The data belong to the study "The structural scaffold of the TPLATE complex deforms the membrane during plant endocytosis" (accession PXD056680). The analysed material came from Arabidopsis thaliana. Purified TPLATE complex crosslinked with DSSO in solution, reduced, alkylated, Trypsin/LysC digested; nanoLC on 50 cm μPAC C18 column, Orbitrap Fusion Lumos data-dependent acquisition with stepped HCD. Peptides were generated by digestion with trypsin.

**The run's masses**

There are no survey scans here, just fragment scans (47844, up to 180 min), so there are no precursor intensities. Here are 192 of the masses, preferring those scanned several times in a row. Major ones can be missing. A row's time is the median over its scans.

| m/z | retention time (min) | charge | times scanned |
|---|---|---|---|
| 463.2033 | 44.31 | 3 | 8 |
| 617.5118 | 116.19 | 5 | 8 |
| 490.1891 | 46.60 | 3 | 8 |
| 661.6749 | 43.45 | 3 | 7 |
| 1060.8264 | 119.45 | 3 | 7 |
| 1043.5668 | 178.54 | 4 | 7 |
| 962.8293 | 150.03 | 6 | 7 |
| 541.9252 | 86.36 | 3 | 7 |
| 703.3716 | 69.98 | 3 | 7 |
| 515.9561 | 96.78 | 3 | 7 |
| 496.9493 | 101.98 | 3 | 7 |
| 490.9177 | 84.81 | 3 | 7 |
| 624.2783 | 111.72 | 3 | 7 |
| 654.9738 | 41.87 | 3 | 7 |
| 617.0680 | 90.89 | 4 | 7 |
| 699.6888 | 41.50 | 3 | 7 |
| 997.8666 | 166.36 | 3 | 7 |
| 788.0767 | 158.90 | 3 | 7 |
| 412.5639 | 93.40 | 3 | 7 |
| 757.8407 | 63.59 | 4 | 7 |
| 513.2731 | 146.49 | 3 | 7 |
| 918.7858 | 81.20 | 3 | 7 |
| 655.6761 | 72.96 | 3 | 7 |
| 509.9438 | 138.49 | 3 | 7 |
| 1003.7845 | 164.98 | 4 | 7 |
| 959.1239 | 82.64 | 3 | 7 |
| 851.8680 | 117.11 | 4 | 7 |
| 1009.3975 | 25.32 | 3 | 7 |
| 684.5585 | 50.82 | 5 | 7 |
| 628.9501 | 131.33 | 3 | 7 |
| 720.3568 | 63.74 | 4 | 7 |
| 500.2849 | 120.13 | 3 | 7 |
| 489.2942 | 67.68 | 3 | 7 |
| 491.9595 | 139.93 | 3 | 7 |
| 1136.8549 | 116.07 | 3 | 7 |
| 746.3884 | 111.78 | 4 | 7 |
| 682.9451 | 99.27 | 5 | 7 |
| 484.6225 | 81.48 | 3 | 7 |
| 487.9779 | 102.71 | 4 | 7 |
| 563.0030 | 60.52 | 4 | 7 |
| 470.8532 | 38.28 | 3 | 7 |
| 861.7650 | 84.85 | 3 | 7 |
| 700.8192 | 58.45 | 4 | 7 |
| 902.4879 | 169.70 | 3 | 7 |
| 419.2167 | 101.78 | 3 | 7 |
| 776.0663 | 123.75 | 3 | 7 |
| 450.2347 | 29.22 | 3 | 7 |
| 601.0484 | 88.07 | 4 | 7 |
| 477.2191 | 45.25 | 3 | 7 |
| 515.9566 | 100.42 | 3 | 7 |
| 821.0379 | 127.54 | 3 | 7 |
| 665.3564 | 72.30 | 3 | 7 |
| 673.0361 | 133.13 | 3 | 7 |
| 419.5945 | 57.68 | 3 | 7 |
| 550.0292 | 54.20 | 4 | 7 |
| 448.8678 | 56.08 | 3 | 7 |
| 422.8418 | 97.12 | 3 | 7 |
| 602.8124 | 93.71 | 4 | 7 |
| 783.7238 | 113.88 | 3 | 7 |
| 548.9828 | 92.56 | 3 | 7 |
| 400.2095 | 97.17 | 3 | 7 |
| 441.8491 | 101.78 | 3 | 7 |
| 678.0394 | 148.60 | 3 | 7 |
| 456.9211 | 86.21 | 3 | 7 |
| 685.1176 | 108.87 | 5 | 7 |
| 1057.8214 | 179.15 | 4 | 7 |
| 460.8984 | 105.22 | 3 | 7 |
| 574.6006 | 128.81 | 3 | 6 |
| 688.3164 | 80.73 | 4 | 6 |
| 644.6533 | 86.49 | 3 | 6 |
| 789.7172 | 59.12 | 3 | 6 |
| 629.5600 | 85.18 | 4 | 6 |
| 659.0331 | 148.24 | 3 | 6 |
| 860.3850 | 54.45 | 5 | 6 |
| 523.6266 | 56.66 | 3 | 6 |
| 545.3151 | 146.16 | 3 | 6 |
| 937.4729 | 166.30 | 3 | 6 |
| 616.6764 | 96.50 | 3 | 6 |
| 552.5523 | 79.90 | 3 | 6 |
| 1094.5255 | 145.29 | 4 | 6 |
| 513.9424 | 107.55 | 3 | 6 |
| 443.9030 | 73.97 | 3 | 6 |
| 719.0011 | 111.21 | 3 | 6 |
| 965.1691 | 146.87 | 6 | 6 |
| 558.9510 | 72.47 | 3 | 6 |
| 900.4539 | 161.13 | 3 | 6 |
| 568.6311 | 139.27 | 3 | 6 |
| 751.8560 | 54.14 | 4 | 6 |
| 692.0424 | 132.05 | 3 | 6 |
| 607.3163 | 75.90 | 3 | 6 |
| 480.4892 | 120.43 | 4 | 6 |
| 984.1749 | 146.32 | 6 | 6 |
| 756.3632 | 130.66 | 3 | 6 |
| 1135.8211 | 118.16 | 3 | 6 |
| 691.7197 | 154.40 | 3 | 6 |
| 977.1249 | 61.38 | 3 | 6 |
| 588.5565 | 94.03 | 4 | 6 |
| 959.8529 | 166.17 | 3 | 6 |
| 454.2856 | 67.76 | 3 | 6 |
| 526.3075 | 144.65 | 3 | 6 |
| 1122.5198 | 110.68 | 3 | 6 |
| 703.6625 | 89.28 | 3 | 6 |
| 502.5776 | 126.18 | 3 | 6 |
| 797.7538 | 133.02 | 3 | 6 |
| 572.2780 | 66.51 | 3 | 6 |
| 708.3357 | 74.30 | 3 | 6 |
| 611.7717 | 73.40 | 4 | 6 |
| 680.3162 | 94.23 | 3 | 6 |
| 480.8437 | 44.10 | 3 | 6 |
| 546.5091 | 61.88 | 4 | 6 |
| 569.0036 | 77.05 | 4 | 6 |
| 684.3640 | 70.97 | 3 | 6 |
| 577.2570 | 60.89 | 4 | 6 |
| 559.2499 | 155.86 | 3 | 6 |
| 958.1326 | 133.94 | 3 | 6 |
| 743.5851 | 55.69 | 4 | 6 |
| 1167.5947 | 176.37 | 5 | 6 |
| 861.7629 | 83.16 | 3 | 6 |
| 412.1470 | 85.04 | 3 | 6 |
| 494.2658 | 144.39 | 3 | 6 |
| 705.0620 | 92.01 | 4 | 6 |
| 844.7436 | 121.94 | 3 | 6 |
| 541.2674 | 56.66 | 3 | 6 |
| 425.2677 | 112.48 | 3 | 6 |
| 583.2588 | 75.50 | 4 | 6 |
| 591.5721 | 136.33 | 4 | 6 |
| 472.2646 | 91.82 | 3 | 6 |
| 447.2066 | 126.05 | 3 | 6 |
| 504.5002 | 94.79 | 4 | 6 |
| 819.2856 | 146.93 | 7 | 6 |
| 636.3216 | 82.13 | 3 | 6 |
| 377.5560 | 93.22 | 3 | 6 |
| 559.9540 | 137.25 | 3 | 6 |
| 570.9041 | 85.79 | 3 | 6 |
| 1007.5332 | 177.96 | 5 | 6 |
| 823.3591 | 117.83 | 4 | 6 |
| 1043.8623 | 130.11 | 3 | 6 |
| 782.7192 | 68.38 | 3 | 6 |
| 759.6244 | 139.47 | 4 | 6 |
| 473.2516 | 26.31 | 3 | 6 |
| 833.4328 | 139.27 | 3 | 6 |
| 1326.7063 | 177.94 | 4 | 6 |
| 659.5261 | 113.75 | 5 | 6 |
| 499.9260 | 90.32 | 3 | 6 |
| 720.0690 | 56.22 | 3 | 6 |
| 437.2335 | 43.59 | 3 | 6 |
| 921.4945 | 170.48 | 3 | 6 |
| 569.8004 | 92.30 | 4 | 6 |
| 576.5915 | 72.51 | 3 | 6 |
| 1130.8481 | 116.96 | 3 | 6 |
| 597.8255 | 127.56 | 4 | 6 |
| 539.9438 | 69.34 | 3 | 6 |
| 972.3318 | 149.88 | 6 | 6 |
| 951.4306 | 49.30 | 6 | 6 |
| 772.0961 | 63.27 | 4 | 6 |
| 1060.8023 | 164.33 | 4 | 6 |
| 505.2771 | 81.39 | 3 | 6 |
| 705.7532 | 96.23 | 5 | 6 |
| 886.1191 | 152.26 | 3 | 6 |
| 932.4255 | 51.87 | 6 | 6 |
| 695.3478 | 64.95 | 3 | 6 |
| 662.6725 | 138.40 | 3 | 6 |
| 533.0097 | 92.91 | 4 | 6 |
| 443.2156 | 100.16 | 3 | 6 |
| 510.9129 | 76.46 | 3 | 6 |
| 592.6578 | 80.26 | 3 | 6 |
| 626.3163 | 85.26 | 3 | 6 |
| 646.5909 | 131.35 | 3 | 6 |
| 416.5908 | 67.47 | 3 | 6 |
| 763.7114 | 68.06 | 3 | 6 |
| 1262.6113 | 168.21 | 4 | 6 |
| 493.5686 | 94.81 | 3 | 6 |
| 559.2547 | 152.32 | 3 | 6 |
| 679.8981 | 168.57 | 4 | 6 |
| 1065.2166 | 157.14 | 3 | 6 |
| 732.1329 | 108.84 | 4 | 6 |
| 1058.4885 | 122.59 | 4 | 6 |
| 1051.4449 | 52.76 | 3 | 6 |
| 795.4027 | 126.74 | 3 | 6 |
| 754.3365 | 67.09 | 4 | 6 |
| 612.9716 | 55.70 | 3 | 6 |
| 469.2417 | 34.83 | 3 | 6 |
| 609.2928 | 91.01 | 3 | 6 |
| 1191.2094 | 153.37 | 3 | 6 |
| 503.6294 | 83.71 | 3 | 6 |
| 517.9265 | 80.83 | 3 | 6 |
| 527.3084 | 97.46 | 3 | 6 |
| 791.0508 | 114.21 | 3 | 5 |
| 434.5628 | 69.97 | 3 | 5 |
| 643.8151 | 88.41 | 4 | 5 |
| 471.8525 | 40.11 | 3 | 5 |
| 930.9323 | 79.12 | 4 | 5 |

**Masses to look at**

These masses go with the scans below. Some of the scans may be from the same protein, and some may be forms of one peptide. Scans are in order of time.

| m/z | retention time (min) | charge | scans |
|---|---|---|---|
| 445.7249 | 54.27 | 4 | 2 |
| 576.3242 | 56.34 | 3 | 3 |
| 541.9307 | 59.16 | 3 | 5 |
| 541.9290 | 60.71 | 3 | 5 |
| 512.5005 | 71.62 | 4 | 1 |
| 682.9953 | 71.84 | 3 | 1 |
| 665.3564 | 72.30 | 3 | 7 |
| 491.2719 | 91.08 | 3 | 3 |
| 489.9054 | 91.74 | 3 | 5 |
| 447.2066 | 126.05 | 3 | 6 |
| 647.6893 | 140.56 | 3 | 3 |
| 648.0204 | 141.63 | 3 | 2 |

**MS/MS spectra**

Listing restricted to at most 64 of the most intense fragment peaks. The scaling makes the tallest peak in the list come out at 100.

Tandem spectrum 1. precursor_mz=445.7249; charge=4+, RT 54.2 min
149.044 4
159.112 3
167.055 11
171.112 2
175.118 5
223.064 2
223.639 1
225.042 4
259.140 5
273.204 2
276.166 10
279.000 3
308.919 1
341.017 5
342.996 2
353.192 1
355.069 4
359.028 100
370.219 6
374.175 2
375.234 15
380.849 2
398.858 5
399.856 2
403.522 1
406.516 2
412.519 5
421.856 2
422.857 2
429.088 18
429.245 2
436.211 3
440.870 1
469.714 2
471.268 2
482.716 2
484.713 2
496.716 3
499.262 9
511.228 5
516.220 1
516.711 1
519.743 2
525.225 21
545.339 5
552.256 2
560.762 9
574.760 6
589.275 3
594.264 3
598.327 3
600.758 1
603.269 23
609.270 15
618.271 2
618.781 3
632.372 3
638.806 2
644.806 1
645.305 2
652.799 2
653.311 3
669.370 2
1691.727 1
Proposed sequence: no confident match

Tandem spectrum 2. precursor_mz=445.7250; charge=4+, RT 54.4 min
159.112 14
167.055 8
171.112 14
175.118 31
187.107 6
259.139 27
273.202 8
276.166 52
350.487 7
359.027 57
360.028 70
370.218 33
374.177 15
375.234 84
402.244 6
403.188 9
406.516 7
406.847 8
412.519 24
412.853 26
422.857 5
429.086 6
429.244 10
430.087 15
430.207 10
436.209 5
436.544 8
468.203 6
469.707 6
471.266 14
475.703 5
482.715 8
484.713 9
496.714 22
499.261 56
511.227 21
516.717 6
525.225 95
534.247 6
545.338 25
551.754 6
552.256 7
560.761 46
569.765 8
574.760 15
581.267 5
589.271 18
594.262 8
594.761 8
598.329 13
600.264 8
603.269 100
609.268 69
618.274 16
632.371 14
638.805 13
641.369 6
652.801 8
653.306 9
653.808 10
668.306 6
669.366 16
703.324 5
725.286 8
Proposed sequence: no peptide assigned

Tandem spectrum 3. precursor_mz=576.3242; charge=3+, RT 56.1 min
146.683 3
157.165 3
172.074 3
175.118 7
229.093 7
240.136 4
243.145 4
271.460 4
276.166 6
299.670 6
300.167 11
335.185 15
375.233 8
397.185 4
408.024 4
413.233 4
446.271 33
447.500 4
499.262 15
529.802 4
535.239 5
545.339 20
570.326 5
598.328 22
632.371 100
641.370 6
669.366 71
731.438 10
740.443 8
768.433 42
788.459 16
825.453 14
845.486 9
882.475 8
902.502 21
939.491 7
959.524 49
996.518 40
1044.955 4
Proposed sequence: RVNEVAVGGGGVSVAVTR, 0.99
Assigned peaks:
* 175.118 = y1
* 229.093 = int GGGG
* 276.166 = y2
* 299.670 = b5²⁺
* 335.185 = b6²⁺
* 375.233 = y3
* 413.233 = b8²⁺
* 446.271 = y4
* 499.262 = b4
* 529.802 = y12²⁺
* 545.339 = y5
* 598.328 = b5
* 632.371 = y6
* 641.370 = a6
* 669.366 = b6
* 731.438 = y7
* 740.443 = a7
* 768.433 = b7
* 788.459 = y8
* 825.453 = b8
* 845.486 = y9
* 882.475 = b9
* 902.502 = y10
* 939.491 = b10
* 959.524 = y11
* 996.518 = b11

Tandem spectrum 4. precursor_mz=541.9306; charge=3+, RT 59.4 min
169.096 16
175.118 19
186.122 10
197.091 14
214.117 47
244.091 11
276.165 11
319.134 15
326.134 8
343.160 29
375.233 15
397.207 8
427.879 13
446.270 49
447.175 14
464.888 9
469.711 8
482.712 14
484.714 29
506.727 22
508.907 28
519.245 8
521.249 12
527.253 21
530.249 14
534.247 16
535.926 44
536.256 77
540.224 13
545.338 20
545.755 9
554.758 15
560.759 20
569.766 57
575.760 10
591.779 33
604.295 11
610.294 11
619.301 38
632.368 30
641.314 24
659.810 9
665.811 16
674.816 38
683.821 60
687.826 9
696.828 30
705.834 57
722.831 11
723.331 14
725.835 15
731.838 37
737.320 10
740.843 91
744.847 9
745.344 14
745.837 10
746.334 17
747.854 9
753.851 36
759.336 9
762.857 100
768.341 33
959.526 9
Proposed sequence: unknown

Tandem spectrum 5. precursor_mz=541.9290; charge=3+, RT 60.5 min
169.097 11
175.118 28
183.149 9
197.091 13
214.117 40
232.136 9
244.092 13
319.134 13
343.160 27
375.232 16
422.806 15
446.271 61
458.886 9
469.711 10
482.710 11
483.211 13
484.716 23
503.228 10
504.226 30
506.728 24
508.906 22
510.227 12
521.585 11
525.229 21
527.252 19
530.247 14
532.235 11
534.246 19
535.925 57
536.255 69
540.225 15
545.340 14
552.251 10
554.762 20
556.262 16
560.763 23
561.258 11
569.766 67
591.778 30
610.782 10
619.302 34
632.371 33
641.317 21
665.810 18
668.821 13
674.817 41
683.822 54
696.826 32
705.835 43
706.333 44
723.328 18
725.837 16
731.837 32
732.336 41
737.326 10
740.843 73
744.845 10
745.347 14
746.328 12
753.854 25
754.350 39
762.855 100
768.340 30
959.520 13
Proposed sequence: unassigned

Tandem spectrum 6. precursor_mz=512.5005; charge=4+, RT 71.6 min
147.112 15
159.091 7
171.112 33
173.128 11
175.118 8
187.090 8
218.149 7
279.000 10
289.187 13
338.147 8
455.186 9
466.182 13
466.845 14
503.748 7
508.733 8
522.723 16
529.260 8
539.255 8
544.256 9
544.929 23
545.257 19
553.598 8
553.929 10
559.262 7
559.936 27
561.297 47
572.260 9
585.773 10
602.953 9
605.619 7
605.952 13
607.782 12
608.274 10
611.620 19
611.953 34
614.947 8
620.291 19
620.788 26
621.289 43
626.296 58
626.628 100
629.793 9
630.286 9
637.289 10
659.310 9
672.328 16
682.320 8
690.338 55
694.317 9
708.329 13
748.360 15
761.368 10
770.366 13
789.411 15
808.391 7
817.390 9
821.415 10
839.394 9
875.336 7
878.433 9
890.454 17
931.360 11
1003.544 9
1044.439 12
Proposed sequence: AVAEHGELALITVEGSQAAK plus an iron(III) ion in place of three protons (+52.911 Da), site not determined, 0.90
Assigned peaks:
* 147.112 = y1
* 171.112 = b2
* 218.149 = y2
* 289.187 = y3
* 338.147 = int AEH
* 466.182 = b9²⁺
* 522.723 = b10²⁺
* 561.297 = y6
* 620.788 = b12-H2O²⁺
* 626.296 = y18³⁺
* 626.628 = y18³⁺+i
* 629.793 = b12²⁺
* 659.310 = y19³⁺
* 672.328 = y7-H2O
* 690.338 = y7
* 761.368 = y15-H2O²⁺
* 770.366 = y15²⁺
* 789.411 = y8
* 890.454 = y9
* 931.360 = b9
* 1003.544 = y10
* 1044.439 = b10

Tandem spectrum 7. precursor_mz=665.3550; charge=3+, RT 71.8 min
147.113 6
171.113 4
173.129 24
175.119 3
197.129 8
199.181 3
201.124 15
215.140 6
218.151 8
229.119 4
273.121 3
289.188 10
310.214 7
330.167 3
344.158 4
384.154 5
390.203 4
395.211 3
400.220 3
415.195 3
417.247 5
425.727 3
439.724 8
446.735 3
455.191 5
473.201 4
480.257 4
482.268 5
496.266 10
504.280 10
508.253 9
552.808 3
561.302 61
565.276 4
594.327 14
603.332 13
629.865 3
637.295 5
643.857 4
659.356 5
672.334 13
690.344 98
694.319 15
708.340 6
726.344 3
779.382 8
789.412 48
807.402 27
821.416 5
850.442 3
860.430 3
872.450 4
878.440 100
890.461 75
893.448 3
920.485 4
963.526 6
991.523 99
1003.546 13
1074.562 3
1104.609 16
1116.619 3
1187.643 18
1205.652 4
Against scan 6, the neutral mass is about 52.93 Da lighter. Shared peaks include scan 6's y1, y2, y3, y6, y7, y8, y9 and y10. Shifted by that mass, divided by the ion's charge: scan 6's b9 to 878.440, b9²⁺ to 439.724, b10 to 991.523, b10²⁺ to 496.266, b12²⁺ to 603.332.
Proposed sequence: AVAEHGELALITVEGSQAAK, 0.99
Assigned peaks:
* 147.113 = y1
* 171.113 = b2
* 197.129 = int IT-H2O
* 201.124 = y2-NH3
* 215.140 = int IT
* 218.151 = y2
* 229.119 = int VE
* 273.121 = int GSQ
* 289.188 = y3
* 330.167 = int TVE
* 344.158 = int GSQA
* 395.211 = y8²⁺
* 400.220 = y4-NH3
* 417.247 = y4
* 439.724 = b9²⁺
* 480.257 = a5
* 496.266 = b10²⁺
* 504.280 = y5
* 508.253 = b5
* 552.808 = b11²⁺
* 561.302 = y6
* 565.276 = b6
* 603.332 = b12²⁺
* 643.857 = b13-H2O²⁺
* 659.356 = precursor-H2O³⁺
* 672.334 = y7-H2O
* 690.344 = y7
* 694.319 = b7
* 789.412 = y8
* 807.402 = b8
* 850.442 = a9
* 860.430 = b9-H2O
* 872.450 = y9-H2O
* 878.440 = b9
* 890.461 = y9
* 963.526 = a10
* 991.523 = b10
* 1003.546 = y10
* 1104.609 = b11
* 1205.652 = b12

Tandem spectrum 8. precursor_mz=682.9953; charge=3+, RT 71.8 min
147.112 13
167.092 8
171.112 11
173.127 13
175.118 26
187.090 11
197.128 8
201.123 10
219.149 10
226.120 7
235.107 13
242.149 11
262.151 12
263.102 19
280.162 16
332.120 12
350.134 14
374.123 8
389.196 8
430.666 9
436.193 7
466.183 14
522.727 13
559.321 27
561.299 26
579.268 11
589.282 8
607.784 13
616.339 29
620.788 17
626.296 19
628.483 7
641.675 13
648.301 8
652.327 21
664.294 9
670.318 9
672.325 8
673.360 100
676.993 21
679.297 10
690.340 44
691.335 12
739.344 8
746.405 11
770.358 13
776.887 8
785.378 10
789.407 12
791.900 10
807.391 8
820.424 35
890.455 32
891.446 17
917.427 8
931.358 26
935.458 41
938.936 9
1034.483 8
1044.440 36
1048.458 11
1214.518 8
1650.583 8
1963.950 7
The same neutral mass as scan 6, in a different charge state and at about the same time. The peaks in common include that scan's b10²⁺, y1, y6, y7, y8, y9, y15²⁺ and y18³⁺.
Proposed sequence: AVAEHGELALITVEGSQAAK with an iron(III) ion in place of three protons (+52.911 Da) (unlocalised), 0.90
Assigned peaks:
* 147.112 = y1
* 171.112 = b2
* 201.123 = y2-NH3
* 242.149 = b3
* 374.123 = b7²⁺
* 430.666 = b8²⁺
* 466.183 = b9²⁺
* 522.727 = b10²⁺
* 561.299 = y6
* 579.268 = b11²⁺
* 620.788 = b12-H2O²⁺
* 626.296 = y18³⁺
* 670.318 = b13-H2O²⁺
* 672.325 = y7-H2O
* 676.993 = precursor-H2O³⁺
* 690.340 = y7
* 770.358 = y15²⁺
* 789.407 = y8
* 890.455 = y9
* 931.358 = b9
* 938.936 = y18²⁺
* 1044.440 = b10

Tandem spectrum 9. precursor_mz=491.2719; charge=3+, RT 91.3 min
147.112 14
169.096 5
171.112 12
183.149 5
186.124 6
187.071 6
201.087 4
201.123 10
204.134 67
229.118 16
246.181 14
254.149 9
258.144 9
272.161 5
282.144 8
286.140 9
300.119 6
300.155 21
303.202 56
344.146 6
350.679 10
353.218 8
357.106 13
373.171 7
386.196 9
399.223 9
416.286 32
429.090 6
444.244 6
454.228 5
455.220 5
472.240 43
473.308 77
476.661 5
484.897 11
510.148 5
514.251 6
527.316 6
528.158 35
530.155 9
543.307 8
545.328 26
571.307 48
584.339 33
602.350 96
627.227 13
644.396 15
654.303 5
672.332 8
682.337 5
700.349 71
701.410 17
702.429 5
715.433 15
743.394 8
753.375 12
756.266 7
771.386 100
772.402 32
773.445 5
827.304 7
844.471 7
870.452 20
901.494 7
Proposed sequence: KEDVVEAVEGIVK(+57.02), 0.35; or KEDVVEAVE(+57.02)GIVK, 0.20
Localization is not certain.
Assigned peaks for the first candidate:
* 171.112 = int AV
* 186.124 = y1-H2O
* 187.071 = int EG
* 201.087 = int EA
* 201.123 = int VE-CO
* 204.134 = y1
* 229.118 = int VE
* 258.144 = b2
* 282.144 = int VEA-H2O
* 286.140 = int VEG
* 300.155 = int VEA
* 303.202 = y2
* 344.146 = int EDV
* 350.679 = b6²⁺
* 373.171 = b3
* 386.196 = b7²⁺
* 399.223 = int VVEA
* 416.286 = y3
* 444.244 = a4
* 454.228 = b4-H2O
* 472.240 = b4
* 473.308 = y4
* 571.307 = b5
* 584.339 = y5-H2O
* 602.350 = y5
* 682.337 = b6-H2O
* 700.349 = b6
* 743.394 = a7
* 753.375 = b7-H2O
* 771.386 = b7
* 870.452 = b8
* 901.494 = y8

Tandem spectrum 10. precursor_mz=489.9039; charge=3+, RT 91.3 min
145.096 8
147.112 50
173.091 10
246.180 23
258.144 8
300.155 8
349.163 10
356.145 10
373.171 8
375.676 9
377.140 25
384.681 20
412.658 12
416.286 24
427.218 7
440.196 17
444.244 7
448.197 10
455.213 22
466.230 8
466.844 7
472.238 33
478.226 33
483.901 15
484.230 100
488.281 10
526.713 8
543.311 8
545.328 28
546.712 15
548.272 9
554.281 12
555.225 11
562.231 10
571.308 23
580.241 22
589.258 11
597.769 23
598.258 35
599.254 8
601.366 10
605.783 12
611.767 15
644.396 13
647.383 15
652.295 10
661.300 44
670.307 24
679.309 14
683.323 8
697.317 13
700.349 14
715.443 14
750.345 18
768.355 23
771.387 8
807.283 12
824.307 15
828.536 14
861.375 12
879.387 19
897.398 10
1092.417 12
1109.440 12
Proposed sequence: KEDVVEAVEGIVK with an iron(III) ion in place of three protons (+52.911 Da) (unlocalised), 0.90
Assigned peaks:
* 147.112 = y1
* 246.180 = y2
* 258.144 = b2
* 300.155 = int AVE
* 356.145 = b3-NH3
* 373.171 = b3
* 377.140 = b6²⁺
* 412.658 = b7²⁺
* 416.286 = y4
* 440.196 = y8-H2O²⁺
* 455.213 = b4-NH3
* 472.238 = b4
* 483.901 = precursor-H2O³⁺
* 484.230 = precursor-NH3³⁺
* 526.713 = b9²⁺
* 545.328 = y5
* 546.712 = b10-NH3²⁺
* 548.272 = y10²⁺
* 554.281 = b5-NH3
* 555.225 = b10²⁺
* 571.308 = b5
* 605.783 = y11²⁺
* 611.767 = b11²⁺
* 644.396 = y6
* 652.295 = b12-H2O²⁺
* 661.300 = b12²⁺
* 670.307 = y12²⁺
* 715.443 = y7
* 807.283 = b7-NH3
* 824.307 = b7
* 879.387 = y8-H2O
* 897.398 = y8
* 1092.417 = b10-NH3
* 1109.440 = b10

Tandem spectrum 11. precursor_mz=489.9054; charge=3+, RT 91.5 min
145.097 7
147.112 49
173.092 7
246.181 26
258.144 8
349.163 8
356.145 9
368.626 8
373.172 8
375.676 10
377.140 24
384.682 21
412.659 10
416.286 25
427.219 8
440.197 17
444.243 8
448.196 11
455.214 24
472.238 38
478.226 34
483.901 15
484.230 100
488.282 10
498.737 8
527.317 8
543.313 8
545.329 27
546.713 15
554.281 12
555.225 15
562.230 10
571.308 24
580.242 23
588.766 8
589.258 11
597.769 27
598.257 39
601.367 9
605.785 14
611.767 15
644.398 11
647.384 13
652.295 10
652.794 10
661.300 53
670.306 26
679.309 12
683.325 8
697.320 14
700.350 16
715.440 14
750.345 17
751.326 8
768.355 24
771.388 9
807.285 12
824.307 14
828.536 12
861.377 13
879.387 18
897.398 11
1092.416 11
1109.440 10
The same precursor as scan 10 and at about the same time. The peaks in common include that scan's y2, y4, y5, y6, y7, y8, y11²⁺ and y12²⁺.
Proposed sequence: KEDVVEAVEGIVK plus an iron(III) ion in place of three protons (+52.911 Da), site not determined, 0.90
Assigned peaks:
* 147.112 = y1
* 246.181 = y2
* 258.144 = b2
* 356.145 = b3-NH3
* 368.626 = b6-NH3²⁺
* 373.172 = b3
* 377.140 = b6²⁺
* 412.659 = b7²⁺
* 416.286 = y4
* 440.197 = y8-H2O²⁺
* 455.214 = b4-NH3
* 472.238 = b4
* 483.901 = precursor-H2O³⁺
* 484.230 = precursor-NH3³⁺
* 498.737 = y9²⁺
* 527.317 = y5-H2O
* 545.329 = y5
* 546.713 = b10-NH3²⁺
* 554.281 = b5-NH3
* 555.225 = b10²⁺
* 571.308 = b5
* 605.785 = y11²⁺
* 611.767 = b11²⁺
* 644.398 = y6
* 652.295 = b12-H2O²⁺
* 652.794 = b12-NH3²⁺
* 661.300 = b12²⁺
* 670.306 = y12²⁺
* 715.440 = y7
* 807.285 = b7-NH3
* 824.307 = b7
* 879.387 = y8-H2O
* 897.398 = y8
* 1092.416 = b10-NH3
* 1109.440 = b10

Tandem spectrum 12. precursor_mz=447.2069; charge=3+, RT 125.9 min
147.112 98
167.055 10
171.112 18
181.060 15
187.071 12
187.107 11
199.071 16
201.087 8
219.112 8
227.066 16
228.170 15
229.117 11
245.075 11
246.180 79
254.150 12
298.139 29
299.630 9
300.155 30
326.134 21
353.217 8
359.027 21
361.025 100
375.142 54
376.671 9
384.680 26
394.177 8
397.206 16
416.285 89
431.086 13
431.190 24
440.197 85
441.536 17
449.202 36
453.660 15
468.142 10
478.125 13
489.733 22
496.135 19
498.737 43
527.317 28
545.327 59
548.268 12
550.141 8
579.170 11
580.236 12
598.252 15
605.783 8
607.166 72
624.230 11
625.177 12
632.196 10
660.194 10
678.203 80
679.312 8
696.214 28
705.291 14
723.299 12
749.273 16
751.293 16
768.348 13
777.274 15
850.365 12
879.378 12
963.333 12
Against scan 10, the neutral mass is about 128.09 Da lighter. Shared peaks include that scan's y1, y2, y4, y5, y10²⁺ and y11²⁺. Moved by the same mass: that scan's b3 to 245.075 (b2 here), b7 to 696.214 (b6 here).
Proposed sequence: EDVVEAVEGIVK + an iron(III) ion in place of three protons (+52.911 Da) (site open), 0.90
Assigned peaks:
* 147.112 = y1
* 171.112 = int AV
* 187.071 = int EG
* 227.066 = b2-H2O
* 228.170 = y2-H2O
* 229.117 = int VE
* 245.075 = b2
* 246.180 = y2
* 300.155 = int AVE
* 326.134 = b3-H2O
* 416.285 = y4
* 440.197 = y8-H2O²⁺
* 441.536 = precursor-NH3³⁺
* 449.202 = y8²⁺
* 489.733 = y9-H2O²⁺
* 498.737 = y9²⁺
* 527.317 = y5-H2O
* 545.327 = y5
* 548.268 = y10²⁺
* 605.783 = y11²⁺
* 607.166 = b5-H2O
* 625.177 = b5
* 678.203 = b6-H2O
* 696.214 = b6
* 777.274 = b7-H2O
* 879.378 = y8-H2O
* 963.333 = b9-H2O

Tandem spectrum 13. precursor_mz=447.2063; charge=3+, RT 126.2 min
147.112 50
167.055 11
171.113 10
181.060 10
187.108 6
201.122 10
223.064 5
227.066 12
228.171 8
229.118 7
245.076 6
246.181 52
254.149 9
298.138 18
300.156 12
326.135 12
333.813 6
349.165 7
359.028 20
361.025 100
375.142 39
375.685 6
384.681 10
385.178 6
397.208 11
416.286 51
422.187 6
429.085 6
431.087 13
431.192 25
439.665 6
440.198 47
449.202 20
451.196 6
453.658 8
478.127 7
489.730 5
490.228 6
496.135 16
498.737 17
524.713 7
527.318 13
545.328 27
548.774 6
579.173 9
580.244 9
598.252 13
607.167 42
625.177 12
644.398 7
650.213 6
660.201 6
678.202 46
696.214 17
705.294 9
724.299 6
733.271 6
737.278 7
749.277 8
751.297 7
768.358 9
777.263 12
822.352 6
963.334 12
Same precursor as scan 12 and at about the same time. A modification may sit on another residue here, which would move the fragments between the two sites. The peaks in common include that scan's b2, y1, y2, y4, y8²⁺ and y9²⁺.
Proposed sequence: EDVVEAVEGIVK with an iron(III) ion in place of three protons (+52.911 Da) (unlocalised), 0.90
Assigned peaks:
* 147.112 = y1
* 227.066 = b2-H2O
* 228.171 = y2-H2O
* 245.076 = b2
* 246.181 = y2
* 300.156 = int VEA
* 326.135 = b3-H2O
* 349.165 = y6²⁺
* 384.681 = y7²⁺
* 416.286 = y4
* 440.198 = y8-H2O²⁺
* 449.202 = y8²⁺
* 489.730 = y9-H2O²⁺
* 490.228 = y9-NH3²⁺
* 498.737 = y9²⁺
* 580.244 = y5-H2O
* 598.252 = y5
* 768.358 = y7
* 963.334 = b9-H2O

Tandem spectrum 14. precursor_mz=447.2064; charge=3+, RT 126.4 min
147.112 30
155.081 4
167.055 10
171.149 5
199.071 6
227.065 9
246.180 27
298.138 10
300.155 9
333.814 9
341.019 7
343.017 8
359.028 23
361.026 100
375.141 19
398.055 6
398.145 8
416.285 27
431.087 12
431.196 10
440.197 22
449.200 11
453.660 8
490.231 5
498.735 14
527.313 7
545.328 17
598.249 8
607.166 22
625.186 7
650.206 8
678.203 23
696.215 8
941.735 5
Same precursor as scan 13 and at about the same time. A modification may sit on another residue here, which would move the fragments between the two sites. Shared peaks include scan 13's y1, y2, y4, y8²⁺ and y9²⁺.
Proposed sequence: EDVVEAVEGIVK plus an iron(III) ion in place of three protons (+52.911 Da), site not determined, 0.90
Assigned peaks:
* 147.112 = y1
* 227.065 = b2-H2O
* 246.180 = y2
* 300.155 = int AVE
* 416.285 = y4
* 440.197 = y8-H2O²⁺
* 449.200 = y8²⁺
* 498.735 = y9²⁺
* 527.313 = y5-H2O
* 545.328 = y5

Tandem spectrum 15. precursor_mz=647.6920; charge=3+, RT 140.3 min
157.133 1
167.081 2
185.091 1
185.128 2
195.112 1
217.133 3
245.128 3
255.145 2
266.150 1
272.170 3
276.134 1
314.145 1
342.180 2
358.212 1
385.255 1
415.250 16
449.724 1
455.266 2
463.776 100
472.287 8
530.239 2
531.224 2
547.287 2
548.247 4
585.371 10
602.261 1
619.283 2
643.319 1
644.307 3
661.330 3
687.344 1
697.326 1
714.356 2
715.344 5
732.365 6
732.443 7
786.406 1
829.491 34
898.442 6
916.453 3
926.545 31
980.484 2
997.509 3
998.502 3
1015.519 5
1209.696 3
Proposed sequence: LASFQNAPSVPPFLSLPR, 0.99
Assigned peaks:
* 157.133 = a2
* 167.081 = int PS-H2O
* 185.091 = int PS
* 185.128 = b2
* 195.112 = int PP
* 217.133 = int PF-CO
* 245.128 = int PF
* 255.145 = y2-NH3
* 272.170 = y2
* 276.134 = int FQ
* 314.145 = int QNA
* 342.180 = int PPF
* 358.212 = y6-NH3²⁺
* 385.255 = y3
* 415.250 = y7²⁺
* 455.266 = int PPFL
* 463.776 = y8²⁺
* 472.287 = y4
* 547.287 = b5
* 585.371 = y5
* 643.319 = b6-H2O
* 644.307 = b6-NH3
* 661.330 = b6
* 714.356 = b7-H2O
* 715.344 = b7-NH3
* 732.365 = b7
* 732.443 = y6
* 829.491 = y7
* 898.442 = b9-H2O
* 916.453 = b9
* 926.545 = y8
* 997.509 = b10-H2O
* 998.502 = b10-NH3
* 1015.519 = b10
* 1209.696 = y11

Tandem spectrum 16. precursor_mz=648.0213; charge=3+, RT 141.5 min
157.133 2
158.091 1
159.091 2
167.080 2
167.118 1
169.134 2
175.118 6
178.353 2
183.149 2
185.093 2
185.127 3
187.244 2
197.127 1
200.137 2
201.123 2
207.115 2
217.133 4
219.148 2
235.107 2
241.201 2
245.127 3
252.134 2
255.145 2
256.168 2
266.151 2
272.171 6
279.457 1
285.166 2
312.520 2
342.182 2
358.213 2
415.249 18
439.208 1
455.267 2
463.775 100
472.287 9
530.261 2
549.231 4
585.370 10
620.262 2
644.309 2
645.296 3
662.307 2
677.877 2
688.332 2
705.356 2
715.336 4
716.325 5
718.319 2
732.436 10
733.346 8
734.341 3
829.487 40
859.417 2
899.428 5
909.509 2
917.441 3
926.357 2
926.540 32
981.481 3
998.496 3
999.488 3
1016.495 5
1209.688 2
Proposed sequence: LASFQN(+0.98)APSVPPFLSLPR, 0.50; or LASFQ(+0.98)NAPSVPPFLSLPR, 0.50
Localization is not certain.
Assigned peaks for the first candidate:
* 157.133 = a2
* 158.091 = y1-NH3
* 167.080 = int PS-H2O
* 167.118 = b2-H2O
* 169.134 = int VP-CO
* 175.118 = y1
* 185.093 = int PS
* 185.127 = b2
* 197.127 = int VP
* 201.123 = int LS
* 217.133 = int PF-CO
* 235.107 = int SF
* 245.127 = int PF
* 255.145 = y2-NH3
* 272.171 = y2
* 342.182 = int PPF
* 358.213 = y6-NH3²⁺
* 415.249 = y7²⁺
* 463.775 = y8²⁺
* 472.287 = y4
* 530.261 = b5-NH3
* 585.370 = y5
* 644.309 = b6-H2O
* 662.307 = b6
* 705.356 = a7
* 715.336 = b7-H2O
* 716.325 = b7-NH3
* 732.436 = y6
* 733.346 = b7
* 829.487 = y7
* 899.428 = b9-H2O
* 909.509 = y8-NH3
* 917.441 = b9
* 926.540 = y8
* 998.496 = b10-H2O
* 1016.495 = b10
* 1209.688 = y11

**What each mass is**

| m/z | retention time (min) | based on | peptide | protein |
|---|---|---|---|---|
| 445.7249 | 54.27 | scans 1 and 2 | no label | - |
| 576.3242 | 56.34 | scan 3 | RVNEVAVGGGGVSVAVTR | TWD40-2 |
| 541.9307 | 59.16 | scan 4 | no label | - |
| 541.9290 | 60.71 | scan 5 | no label | - |
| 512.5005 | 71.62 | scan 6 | AVAEHGELALITVEGSQAAK plus an iron(III) ion in place of three protons (+52.911 Da), site not determined | TWD40-2 |
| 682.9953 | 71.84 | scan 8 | AVAEHGELALITVEGSQAAK with an iron(III) ion in place of three protons (+52.911 Da); the site is not settled | TWD40-2 |
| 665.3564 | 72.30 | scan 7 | AVAEHGELALITVEGSQAAK | TWD40-2 |
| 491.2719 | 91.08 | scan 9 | KEDVVEAVEGIVK(+57.02) (only a guess) | TWD40-2, if the peptide is right |
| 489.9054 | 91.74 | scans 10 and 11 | KEDVVEAVEGIVK + an iron(III) ion in place of three protons (+52.911 Da) (site open) | TWD40-2 |
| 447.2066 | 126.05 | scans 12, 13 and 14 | EDVVEAVEGIVK and an iron(III) ion in place of three protons (+52.911 Da), position not fixed by the fragments | TWD40-2 |
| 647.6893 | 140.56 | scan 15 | LASFQNAPSVPPFLSLPR | TWD40-2 |
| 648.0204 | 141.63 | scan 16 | LASFQN(+0.98)APSVPPFLSLPR (site uncertain) | TWD40-2 |

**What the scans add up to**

- Scans 3, 6, 7, 8, 10, 11, 12, 13, 14, 15 and 16: 5 peptides of Transducin/WD40 repeat-like superfamily protein (TWD40-2, F4KIH8). These scans cover residues 775-794, 810-827, 841-858 and 998-1010 of its 1377 residues. Scan 9 may belong here too.